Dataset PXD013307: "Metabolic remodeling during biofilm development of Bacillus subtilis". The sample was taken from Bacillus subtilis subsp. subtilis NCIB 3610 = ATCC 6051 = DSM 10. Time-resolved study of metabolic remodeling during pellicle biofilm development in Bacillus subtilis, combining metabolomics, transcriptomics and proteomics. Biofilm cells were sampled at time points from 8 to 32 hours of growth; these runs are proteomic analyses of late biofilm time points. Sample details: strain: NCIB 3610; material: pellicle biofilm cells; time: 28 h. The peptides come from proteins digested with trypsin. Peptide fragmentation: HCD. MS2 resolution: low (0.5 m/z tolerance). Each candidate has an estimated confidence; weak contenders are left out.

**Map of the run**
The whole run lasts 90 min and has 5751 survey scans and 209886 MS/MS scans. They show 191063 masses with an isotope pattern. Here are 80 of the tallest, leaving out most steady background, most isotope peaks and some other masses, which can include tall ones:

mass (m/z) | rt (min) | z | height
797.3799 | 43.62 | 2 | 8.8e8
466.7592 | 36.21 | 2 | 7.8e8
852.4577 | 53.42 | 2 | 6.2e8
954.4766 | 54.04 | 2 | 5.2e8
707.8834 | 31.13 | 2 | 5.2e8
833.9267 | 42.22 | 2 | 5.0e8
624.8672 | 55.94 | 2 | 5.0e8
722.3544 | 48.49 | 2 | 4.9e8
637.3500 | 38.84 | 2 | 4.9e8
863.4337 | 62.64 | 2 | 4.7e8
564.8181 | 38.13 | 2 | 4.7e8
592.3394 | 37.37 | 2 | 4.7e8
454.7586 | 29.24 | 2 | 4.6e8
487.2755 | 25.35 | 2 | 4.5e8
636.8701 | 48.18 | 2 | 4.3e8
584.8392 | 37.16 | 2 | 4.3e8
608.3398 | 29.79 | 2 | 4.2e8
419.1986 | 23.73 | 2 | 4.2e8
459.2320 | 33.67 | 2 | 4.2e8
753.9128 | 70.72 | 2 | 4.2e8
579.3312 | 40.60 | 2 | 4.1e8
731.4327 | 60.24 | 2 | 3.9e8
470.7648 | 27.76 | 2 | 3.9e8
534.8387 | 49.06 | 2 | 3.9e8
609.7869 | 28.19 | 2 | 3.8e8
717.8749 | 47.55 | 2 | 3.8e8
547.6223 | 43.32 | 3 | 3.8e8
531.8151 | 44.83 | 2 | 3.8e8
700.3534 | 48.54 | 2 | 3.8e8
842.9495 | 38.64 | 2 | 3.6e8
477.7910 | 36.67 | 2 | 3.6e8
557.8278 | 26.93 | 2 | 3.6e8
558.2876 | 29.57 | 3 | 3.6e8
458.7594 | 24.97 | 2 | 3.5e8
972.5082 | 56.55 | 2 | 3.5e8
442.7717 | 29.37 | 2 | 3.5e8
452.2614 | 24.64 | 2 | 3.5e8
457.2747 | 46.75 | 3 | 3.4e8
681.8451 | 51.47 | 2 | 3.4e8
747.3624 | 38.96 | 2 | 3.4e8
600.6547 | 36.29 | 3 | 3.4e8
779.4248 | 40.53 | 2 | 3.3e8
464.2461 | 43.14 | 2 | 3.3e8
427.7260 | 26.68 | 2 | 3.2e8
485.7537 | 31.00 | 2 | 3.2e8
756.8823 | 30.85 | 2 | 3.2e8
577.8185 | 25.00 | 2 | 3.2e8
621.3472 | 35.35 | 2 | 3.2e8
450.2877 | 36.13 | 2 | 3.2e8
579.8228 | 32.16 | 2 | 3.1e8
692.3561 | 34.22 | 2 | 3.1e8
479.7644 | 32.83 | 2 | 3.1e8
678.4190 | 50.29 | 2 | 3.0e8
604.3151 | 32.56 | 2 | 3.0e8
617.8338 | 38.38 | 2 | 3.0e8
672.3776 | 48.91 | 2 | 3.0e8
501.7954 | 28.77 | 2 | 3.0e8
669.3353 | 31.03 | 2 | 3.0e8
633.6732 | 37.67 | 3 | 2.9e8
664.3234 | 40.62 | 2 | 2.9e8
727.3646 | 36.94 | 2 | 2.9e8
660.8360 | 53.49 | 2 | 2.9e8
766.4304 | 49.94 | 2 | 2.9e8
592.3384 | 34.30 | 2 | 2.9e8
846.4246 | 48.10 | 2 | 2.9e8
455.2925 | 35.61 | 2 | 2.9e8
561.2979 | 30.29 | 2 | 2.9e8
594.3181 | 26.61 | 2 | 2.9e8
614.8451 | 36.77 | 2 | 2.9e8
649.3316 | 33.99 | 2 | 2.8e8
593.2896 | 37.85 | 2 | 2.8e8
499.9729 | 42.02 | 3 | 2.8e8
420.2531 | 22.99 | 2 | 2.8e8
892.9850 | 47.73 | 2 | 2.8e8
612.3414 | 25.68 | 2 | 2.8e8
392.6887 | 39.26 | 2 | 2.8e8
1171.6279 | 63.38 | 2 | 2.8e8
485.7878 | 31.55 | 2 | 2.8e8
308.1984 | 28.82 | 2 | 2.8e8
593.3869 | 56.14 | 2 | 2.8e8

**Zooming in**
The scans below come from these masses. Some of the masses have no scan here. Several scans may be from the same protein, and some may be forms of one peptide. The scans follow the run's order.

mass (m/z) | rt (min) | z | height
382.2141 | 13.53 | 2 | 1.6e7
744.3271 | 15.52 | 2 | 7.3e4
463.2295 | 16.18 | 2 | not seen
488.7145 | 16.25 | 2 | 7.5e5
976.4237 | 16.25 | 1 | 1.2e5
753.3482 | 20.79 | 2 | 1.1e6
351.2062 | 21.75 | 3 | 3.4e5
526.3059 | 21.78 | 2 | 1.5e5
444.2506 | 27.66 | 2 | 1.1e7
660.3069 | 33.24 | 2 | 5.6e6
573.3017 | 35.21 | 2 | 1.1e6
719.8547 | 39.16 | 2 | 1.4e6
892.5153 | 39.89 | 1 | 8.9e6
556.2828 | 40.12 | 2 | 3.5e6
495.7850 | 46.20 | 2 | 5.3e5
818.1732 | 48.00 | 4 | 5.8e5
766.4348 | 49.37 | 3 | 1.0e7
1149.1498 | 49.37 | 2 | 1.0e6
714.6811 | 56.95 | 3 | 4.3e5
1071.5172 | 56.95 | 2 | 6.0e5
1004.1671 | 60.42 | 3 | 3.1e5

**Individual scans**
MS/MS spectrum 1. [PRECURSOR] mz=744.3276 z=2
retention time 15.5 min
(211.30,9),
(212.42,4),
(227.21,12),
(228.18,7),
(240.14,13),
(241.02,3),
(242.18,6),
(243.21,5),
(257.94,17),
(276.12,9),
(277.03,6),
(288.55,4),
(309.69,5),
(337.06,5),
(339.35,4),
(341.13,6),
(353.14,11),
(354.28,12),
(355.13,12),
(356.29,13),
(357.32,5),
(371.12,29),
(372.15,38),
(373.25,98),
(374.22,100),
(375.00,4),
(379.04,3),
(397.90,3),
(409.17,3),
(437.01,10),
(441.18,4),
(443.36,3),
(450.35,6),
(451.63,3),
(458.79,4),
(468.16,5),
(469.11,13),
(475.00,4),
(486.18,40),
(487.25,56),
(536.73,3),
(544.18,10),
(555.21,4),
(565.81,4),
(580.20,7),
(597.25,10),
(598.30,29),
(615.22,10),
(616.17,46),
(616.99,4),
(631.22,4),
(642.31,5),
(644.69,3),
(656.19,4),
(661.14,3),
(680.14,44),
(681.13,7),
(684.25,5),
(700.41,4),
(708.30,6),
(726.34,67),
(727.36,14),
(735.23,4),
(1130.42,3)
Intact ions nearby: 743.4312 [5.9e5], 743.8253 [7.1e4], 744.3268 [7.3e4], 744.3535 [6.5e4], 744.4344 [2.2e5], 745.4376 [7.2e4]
Candidates, best first: no confident match

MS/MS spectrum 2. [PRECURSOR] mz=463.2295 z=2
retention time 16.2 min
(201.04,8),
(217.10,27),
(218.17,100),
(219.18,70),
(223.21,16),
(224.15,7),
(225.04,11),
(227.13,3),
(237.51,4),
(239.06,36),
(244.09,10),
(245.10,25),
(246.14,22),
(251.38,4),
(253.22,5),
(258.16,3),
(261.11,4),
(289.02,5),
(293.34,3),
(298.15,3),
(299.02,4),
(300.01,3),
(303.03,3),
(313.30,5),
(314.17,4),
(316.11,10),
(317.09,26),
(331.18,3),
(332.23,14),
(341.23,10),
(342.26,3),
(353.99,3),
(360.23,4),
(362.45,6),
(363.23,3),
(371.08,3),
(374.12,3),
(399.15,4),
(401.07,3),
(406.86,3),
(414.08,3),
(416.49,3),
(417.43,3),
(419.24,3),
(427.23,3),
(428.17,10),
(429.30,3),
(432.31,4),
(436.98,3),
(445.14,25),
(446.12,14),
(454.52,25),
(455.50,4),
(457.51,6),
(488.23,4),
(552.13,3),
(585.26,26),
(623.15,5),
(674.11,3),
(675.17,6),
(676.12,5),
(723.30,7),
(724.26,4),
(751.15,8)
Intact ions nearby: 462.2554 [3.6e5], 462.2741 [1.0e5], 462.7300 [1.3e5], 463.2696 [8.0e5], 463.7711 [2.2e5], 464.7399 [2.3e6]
Candidates, best first: no confident match

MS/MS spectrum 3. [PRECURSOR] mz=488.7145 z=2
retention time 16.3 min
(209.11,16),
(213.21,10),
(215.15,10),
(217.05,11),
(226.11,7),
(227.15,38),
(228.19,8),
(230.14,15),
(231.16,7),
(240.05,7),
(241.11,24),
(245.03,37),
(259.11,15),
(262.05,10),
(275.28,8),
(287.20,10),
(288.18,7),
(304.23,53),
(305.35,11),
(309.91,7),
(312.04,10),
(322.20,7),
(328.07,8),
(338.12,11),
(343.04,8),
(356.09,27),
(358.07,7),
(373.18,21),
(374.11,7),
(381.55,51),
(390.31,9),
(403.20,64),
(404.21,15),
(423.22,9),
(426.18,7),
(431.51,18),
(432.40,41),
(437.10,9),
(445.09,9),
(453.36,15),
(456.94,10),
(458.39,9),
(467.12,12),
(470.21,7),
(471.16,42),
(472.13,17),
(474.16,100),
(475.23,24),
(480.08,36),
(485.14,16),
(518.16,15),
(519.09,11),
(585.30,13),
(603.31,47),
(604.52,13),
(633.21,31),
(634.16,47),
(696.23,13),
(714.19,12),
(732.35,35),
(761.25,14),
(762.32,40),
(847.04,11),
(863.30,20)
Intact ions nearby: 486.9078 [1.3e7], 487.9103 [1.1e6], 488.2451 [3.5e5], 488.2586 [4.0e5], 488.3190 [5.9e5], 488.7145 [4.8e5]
Candidates, best first:
* EDEEAVER (prob. 0.99)
Peak labels: 474.16 (y4), 403.20 (y3), 304.23 (y2), 603.31 (y5), 227.15 (b2-H2O), 245.03 (b2), 480.08 (precursor-H2O^2), 732.35 (y6), 356.09 (b3-H2O), 475.23 (y4 isotope), 485.14 (b4-H2O), 404.21 (y3 isotope), 585.30 (y5-H2O), 217.05 (a2), 374.11 (b3)

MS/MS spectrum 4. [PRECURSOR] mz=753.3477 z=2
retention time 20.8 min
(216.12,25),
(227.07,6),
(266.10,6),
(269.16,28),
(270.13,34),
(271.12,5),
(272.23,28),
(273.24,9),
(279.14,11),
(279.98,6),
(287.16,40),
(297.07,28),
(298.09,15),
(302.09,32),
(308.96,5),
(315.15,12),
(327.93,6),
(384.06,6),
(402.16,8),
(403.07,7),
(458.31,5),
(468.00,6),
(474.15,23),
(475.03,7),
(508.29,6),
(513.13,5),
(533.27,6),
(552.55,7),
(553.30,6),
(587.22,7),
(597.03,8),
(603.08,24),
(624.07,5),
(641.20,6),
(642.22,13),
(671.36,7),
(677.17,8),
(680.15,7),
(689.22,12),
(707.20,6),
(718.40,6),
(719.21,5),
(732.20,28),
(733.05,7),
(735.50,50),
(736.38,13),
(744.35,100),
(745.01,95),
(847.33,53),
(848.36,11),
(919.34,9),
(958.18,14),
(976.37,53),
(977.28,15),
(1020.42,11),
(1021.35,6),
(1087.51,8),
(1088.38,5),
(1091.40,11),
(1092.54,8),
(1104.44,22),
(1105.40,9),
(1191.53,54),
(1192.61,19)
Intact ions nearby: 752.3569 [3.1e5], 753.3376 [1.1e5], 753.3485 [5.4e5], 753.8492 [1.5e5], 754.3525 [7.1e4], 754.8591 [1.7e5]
Candidates, best first:
* QWSKEDEEAVER (prob. 0.99)
Peak labels: 744.35 (precursor-H2O^2), 1191.53 (y10), 847.33 (y7), 976.37 (y8), 287.16 (a2), 732.20 (y6), 297.07 (b2-H2O), 474.15 (y4), 1104.44 (y9), 1192.61 (y10 isotope), 977.28 (y8 isotope), 642.22 (b5-NH3), 689.22 (y11^2), 315.15 (b2), 848.36 (y7 isotope), 1105.40 (y9 isotope), 402.16 (b3), 1087.51 (y9-NH3), 587.22 (y10-H2O^2), 475.03 (y4 isotope), 733.05 (y6 isotope), 384.06 (b3-H2O), 641.20 (b5-H2O), 1088.38 (y9-NH3 isotope), 513.13 (b4-NH3)

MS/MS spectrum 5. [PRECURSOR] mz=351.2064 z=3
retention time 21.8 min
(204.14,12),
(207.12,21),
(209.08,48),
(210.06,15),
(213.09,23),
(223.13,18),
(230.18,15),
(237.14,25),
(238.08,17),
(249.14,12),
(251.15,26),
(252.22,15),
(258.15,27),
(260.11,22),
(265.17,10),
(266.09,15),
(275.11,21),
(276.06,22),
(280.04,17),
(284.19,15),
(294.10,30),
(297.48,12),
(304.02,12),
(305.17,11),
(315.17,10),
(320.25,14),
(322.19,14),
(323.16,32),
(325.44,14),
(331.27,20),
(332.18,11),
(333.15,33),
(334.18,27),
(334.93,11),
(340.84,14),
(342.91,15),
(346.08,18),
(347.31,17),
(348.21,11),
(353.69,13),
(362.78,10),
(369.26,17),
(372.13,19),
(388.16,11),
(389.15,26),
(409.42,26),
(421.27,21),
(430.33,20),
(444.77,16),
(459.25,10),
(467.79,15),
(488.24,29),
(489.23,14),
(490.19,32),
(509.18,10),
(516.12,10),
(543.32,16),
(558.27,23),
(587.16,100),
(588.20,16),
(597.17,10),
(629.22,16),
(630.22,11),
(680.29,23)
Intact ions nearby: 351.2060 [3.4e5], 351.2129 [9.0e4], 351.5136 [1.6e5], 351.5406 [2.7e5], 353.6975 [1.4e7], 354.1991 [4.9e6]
Candidates, best first:
* YAHHLVAIK (prob. 0.90)
Peak labels: 409.42 (y7^2), 680.29 (y6), 260.11 (y2), 331.27 (y3), 430.33 (y4), 372.13 (b3), 543.32 (y5), 340.84 (y6^2), 509.18 (b4)

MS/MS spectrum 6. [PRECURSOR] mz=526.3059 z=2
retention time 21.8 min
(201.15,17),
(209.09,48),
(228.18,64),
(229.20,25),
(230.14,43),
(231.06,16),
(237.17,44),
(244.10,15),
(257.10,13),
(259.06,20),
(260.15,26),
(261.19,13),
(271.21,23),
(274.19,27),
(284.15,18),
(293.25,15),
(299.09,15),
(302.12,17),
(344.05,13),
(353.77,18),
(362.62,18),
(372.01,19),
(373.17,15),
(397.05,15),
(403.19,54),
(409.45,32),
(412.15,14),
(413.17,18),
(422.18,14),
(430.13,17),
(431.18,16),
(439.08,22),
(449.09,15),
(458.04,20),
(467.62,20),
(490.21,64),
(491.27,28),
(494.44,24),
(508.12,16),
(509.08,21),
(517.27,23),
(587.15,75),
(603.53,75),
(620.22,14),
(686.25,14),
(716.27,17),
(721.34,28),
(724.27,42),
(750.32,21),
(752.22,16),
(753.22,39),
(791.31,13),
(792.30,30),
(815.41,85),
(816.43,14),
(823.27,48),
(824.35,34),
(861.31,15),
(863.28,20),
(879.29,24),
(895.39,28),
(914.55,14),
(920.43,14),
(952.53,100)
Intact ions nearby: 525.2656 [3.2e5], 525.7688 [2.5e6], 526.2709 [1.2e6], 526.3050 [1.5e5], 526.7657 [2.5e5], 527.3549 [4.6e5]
The same neutral mass as scan 5, in a different charge state and at about the same time. Shared peaks include that scan's b3, b4, y2, y4 and y7^2.
Candidates, best first:
* YAHHLVAIK (prob. 0.90)
Peak labels: 409.45 (y7^2), 792.30 (b7), 721.34 (b6), 260.15 (y2), 517.27 (precursor-H2O^2), 509.08 (b4), 372.01 (b3), 430.13 (y4), 344.05 (a3)

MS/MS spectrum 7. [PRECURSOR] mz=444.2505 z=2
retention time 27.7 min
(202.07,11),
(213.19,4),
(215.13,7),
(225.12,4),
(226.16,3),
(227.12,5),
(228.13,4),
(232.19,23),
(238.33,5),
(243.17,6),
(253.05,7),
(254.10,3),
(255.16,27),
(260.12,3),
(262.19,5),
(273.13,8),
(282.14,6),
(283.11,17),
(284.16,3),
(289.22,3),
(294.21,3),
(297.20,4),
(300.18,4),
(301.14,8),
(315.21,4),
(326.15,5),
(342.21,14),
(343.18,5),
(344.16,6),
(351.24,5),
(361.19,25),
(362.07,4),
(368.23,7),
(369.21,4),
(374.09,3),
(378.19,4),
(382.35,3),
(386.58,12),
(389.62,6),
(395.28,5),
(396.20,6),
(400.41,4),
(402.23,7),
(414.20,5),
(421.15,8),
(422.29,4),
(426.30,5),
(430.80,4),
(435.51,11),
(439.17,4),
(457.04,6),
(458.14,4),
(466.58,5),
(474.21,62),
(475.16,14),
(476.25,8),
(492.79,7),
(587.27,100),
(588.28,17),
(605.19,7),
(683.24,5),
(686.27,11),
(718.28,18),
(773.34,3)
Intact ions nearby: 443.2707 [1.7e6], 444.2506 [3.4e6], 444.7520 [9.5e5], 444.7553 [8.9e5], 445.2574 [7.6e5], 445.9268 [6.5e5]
Candidates, best first:
* GGSVLLEGR (prob. 0.99)
Peak labels: 587.27 (y5), 474.21 (y4), 361.19 (y3), 232.19 (y2), 283.11 (b4-H2O), 588.28 (y5 isotope), 475.16 (y4 isotope), 686.27 (y6), 202.07 (b3), 435.51 (precursor-H2O^2), 301.14 (b4), 273.13 (a4), 215.13 (y2-NH3), 396.20 (b5-H2O), 414.20 (b5), 362.07 (y3 isotope)

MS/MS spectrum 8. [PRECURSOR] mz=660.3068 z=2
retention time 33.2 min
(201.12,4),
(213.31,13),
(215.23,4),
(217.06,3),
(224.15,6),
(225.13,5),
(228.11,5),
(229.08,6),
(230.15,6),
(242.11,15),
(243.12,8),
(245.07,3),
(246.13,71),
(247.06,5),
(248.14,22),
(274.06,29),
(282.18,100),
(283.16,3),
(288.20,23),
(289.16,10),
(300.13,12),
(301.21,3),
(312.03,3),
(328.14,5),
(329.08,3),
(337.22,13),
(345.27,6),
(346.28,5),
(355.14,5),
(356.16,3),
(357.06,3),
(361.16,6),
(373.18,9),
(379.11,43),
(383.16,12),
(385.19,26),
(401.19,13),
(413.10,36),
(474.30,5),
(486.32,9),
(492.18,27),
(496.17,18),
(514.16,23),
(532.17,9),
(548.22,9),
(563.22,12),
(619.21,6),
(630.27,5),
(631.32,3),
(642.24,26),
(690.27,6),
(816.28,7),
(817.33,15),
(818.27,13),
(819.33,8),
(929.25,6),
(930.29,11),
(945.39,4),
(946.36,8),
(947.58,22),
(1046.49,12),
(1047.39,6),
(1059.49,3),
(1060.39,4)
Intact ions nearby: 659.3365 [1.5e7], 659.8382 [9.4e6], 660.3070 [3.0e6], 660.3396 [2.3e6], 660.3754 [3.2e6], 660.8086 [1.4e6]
Candidates, best first:
* C[Carbamidomethyl]IVQEAAFTSHG (prob. 0.99)
Peak labels: 282.18 (y3-H2O), 246.13 (a2), 274.06 (b2), 947.58 (y9), 401.19 (y4), 300.13 (y3), 383.16 (y4-H2O), 1046.49 (y10), 548.22 (y5), 373.18 (b3), 819.33 (y8), 690.27 (y7), 619.21 (y6), 1047.39 (y10 isotope), 345.27 (a3), 630.27 (b5), 355.14 (b3-H2O), 474.30 (y9^2)

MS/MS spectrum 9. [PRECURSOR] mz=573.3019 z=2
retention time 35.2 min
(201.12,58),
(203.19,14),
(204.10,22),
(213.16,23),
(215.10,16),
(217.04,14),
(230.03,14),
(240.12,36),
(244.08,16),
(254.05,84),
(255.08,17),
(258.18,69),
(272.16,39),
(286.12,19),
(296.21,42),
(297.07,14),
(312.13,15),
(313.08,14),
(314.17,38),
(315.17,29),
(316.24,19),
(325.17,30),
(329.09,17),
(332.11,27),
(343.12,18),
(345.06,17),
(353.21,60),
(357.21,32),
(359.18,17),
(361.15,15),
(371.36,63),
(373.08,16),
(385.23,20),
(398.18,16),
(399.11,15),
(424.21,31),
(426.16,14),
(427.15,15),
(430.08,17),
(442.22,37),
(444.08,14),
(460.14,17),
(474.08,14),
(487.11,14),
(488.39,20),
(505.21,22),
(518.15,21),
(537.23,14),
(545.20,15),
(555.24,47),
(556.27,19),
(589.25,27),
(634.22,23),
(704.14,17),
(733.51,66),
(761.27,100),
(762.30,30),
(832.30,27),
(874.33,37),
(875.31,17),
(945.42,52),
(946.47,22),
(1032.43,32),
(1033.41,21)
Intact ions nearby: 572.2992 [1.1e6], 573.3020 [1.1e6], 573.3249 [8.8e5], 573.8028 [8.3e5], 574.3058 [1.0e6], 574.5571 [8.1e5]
Candidates, best first:
* LSALGDAWQGK (prob. 0.99)
Peak labels: 761.27 (y7), 254.05 (b3-H2O), 201.12 (b2), 945.42 (y9), 272.16 (b3), 314.17 (y3-H2O), 442.22 (b5), 874.33 (y8), 1032.43 (y10), 357.21 (a4), 424.21 (b5-H2O), 762.30 (y7 isotope), 589.25 (y5), 332.11 (y3), 204.10 (y2), 946.47 (y9 isotope), 518.15 (y4), 1033.41 (y10 isotope), 385.23 (b4), 704.14 (y6), 875.31 (y8 isotope), 244.08 (a3)

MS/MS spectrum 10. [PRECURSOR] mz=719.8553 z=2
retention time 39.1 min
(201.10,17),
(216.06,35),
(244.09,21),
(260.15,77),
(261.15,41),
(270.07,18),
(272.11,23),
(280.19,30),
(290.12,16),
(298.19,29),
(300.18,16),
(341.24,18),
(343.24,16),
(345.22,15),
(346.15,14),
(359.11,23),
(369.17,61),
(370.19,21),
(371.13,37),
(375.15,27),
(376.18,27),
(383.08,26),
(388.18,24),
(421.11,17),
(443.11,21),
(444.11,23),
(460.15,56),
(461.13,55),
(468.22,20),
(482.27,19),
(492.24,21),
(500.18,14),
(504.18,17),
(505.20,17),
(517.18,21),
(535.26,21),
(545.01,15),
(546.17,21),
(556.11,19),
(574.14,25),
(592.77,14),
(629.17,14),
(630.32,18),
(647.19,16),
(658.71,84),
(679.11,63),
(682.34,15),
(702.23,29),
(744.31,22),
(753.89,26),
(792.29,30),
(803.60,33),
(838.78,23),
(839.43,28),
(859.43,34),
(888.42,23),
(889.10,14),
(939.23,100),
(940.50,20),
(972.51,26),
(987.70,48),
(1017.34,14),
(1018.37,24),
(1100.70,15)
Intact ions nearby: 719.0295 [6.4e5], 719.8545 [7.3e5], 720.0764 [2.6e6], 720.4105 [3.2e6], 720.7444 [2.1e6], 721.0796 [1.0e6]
Candidates, best first:
* GEITVFIGSNGC[Carbamidomethyl]GK (prob. 0.90)
Peak labels: 939.23 (y9), 679.11 (y7), 792.29 (y8), 383.08 (b4-H2O), 1018.37 (b10), 272.11 (a3), 535.26 (y5), 517.18 (y5-H2O), 482.27 (b5-H2O), 421.11 (y4), 300.18 (b3), 647.19 (b6), 500.18 (b5), 629.17 (b6-H2O)

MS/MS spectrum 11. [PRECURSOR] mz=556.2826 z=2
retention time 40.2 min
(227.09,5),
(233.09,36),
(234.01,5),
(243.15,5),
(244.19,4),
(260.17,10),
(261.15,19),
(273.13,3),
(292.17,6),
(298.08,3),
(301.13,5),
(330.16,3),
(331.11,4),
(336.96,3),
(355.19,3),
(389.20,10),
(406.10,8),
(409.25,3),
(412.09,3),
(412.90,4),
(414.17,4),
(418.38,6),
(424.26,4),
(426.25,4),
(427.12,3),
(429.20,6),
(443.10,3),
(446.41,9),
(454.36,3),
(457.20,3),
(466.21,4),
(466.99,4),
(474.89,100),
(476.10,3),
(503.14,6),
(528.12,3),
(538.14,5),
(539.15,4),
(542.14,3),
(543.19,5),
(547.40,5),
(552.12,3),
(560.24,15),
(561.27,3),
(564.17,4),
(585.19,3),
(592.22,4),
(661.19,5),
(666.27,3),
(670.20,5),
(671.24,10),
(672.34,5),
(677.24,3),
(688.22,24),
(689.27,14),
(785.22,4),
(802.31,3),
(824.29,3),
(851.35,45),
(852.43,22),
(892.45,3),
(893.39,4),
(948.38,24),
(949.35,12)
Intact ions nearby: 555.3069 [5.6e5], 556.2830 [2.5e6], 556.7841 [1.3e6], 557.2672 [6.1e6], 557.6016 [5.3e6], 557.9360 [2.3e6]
Candidates, best first:
* YPYQNWLK (prob. 0.99)
Peak labels: 474.89 (y7^2), 851.35 (y6), 233.09 (a2), 688.22 (y5), 948.38 (y7 or b7-NH3), 261.15 (b2), 560.24 (y4), 689.27 (y5 isotope), 260.17 (y2), 671.24 (y5-NH3), 446.41 (y3), 406.10 (b3-H2O), 429.20 (y3-NH3), 672.34 (y5-NH3 isotope), 424.26 (b3), 666.27 (b5), 561.27 (y4 isotope), 552.12 (b4)

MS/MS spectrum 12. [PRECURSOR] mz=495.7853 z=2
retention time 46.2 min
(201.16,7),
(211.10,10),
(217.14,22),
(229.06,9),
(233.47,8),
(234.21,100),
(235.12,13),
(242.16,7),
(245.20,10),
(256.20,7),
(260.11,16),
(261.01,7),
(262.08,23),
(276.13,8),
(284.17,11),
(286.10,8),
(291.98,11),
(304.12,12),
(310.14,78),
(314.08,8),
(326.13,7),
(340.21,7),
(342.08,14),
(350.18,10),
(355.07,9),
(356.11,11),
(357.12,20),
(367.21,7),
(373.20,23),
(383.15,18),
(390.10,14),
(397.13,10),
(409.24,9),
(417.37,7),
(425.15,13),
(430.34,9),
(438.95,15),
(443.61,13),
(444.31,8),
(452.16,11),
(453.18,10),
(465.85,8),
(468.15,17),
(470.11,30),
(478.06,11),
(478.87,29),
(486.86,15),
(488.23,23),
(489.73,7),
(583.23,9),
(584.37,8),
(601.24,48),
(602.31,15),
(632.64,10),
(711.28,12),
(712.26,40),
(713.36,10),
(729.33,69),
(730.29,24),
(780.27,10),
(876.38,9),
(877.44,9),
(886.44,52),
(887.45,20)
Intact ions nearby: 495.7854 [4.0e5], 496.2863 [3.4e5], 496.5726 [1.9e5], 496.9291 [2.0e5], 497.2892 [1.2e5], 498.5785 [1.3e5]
Candidates, best first:
* NFQLDLIK (prob. 0.99)
Peak labels: 234.21 (a2), 729.33 (y6), 601.24 (y5), 730.29 (y6 isotope), 262.08 (b2), 488.23 (y4), 373.20 (y3), 260.11 (y2), 486.86 (precursor-H2O^2), 602.31 (y5 isotope), 390.10 (b3), 876.38 (y7), 242.16 (y2-H2O)

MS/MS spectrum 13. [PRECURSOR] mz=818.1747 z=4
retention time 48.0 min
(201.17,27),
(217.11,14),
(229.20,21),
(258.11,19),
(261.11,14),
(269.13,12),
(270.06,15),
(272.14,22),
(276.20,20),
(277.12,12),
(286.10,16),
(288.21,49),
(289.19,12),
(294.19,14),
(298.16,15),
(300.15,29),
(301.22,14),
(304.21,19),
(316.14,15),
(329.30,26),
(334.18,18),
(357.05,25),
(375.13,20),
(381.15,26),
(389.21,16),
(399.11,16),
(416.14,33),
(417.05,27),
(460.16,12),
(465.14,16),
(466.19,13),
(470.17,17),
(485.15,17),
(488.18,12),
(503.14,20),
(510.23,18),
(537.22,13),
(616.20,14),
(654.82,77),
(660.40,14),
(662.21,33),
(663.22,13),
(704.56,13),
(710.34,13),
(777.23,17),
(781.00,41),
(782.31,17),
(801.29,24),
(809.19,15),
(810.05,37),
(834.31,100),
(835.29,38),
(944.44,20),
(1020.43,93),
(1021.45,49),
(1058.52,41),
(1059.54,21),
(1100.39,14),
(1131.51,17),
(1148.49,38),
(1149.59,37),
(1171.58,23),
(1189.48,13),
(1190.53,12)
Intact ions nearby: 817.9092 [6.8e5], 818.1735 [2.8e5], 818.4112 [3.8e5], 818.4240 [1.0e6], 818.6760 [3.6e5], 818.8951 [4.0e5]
Candidates, best first: unidentified

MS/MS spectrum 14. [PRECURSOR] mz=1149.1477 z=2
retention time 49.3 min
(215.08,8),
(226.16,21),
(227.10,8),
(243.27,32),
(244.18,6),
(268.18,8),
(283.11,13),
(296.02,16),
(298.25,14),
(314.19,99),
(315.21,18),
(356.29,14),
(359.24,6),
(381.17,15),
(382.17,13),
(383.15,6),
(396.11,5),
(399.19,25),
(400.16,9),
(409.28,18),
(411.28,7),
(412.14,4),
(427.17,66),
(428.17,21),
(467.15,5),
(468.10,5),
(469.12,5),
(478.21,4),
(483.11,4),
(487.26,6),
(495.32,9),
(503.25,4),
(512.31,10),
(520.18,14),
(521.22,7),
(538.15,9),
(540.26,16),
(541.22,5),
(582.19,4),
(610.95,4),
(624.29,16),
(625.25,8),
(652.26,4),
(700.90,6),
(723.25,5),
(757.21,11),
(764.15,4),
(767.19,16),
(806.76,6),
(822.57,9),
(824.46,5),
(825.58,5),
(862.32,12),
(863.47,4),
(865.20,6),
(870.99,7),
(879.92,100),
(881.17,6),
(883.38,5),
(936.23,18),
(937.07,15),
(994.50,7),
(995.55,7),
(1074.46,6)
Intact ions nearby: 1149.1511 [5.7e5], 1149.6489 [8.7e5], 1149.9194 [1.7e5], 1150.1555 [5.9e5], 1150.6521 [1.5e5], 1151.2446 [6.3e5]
Candidates, best first:
* ELAILPQGPSAPEGLTVHQLVK (prob. 0.99)
Peak labels: 879.92 (y17^2), 314.19 (b3), 427.17 (b4), 243.27 (b2), 399.19 (a4), 428.17 (b4 isotope), 409.28 (b4-H2O), 936.23 (y18^2), 624.29 (y5), 767.19 (y15^2), 296.02 (b3-H2O), 540.26 (b5), 512.31 (a5), 215.08 (a2), 625.25 (y5 isotope), 994.50 (y9), 359.24 (y3), 487.26 (y4), 541.22 (b5 isotope), 723.25 (y6), 824.46 (y7), 610.95 (y11^2)

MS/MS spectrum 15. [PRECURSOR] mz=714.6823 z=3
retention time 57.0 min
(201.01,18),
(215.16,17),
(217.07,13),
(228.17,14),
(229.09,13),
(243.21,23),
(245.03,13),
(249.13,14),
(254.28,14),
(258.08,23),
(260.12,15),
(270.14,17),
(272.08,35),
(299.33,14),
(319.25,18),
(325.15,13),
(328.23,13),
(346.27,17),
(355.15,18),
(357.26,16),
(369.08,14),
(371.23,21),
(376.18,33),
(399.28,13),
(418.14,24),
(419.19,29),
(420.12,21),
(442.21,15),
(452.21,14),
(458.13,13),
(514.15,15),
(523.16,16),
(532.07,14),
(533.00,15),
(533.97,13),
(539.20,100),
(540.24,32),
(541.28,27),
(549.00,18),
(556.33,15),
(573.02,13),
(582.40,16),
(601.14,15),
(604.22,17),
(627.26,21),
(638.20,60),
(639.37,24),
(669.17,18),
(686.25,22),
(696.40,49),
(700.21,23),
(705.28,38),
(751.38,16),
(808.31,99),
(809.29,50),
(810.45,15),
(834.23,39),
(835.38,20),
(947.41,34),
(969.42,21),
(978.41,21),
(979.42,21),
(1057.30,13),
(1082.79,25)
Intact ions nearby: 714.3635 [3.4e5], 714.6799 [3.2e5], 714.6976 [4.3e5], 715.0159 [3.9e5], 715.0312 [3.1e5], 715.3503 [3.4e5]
Candidates, best first:
* AAYDQFEQELLETSQELK (prob. 0.90)
Peak labels: 808.31 (b7-NH3), 809.29 (b7-NH3 isotope), 696.40 (b6), 834.23 (y7), 705.28 (y6), 947.41 (y8), 371.23 (y3-H2O), 835.38 (y7 isotope), 549.00 (b5), 604.22 (y5), 260.12 (y2)

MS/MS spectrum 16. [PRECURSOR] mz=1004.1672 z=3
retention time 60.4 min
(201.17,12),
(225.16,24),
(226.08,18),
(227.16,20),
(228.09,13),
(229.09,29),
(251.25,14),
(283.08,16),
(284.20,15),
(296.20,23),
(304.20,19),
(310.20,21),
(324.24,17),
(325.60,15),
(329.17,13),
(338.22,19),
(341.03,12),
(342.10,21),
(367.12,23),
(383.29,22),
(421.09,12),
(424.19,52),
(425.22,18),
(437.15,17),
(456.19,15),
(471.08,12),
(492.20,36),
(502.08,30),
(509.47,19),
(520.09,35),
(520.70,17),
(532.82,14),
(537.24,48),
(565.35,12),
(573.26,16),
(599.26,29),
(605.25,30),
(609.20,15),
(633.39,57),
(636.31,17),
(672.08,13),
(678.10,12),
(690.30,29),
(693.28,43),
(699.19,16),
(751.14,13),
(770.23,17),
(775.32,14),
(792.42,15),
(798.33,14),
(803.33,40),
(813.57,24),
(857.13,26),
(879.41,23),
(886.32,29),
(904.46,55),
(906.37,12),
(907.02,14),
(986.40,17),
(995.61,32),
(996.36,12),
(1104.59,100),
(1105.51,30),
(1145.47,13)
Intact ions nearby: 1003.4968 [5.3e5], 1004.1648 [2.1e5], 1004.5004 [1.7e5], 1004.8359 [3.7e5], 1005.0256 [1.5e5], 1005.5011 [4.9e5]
Candidates, best first: unidentified

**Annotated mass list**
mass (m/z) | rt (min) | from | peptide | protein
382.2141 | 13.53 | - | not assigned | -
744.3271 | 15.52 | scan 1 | not assigned | -
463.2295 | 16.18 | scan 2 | not assigned | -
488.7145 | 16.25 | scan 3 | EDEEAVER | yusV
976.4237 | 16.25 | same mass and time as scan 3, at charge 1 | EDEEAVER | yusV
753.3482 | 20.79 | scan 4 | QWSKEDEEAVER | yusV
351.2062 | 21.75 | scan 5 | YAHHLVAIK | yusV
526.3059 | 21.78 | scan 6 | YAHHLVAIK | yusV
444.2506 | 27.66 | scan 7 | GGSVLLEGR | yusV
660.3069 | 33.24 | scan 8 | C[Carbamidomethyl]IVQEAAFTSHG | yusV
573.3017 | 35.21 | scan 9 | LSALGDAWQGK | yfjA
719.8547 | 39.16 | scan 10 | GEITVFIGSNGC[Carbamidomethyl]GK | yusV
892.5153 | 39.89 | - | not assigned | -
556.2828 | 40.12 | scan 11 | YPYQNWLK | yusV
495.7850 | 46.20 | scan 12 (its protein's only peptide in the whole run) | NFQLDLIK | yrzA (rests on one peptide)
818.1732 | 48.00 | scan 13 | not assigned | -
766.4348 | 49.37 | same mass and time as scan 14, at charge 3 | ELAILPQGPSAPEGLTVHQLVK | yusV
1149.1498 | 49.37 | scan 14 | ELAILPQGPSAPEGLTVHQLVK | yusV
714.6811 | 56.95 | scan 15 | AAYDQFEQELLETSQELK | yfjA
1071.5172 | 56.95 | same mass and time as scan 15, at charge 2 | AAYDQFEQELLETSQELK | yfjA
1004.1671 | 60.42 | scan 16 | not assigned | -

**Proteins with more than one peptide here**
- Scans 3, 4, 5, 6, 7, 8, 10, 11 and 14: 8 peptides of Probable siderophore transport system ATP-binding protein YusV (yusV, O32188). These scans cover residues 31-44, 59-67, 80-101, 105-124, 208-216 and 264-275 of its 275 residues.
- Scans 9 and 15: 2 peptides of Uncharacterized protein YfjA (yfjA, O31558). These scans cover residues 31-41 and 55-72 of its 104 residues.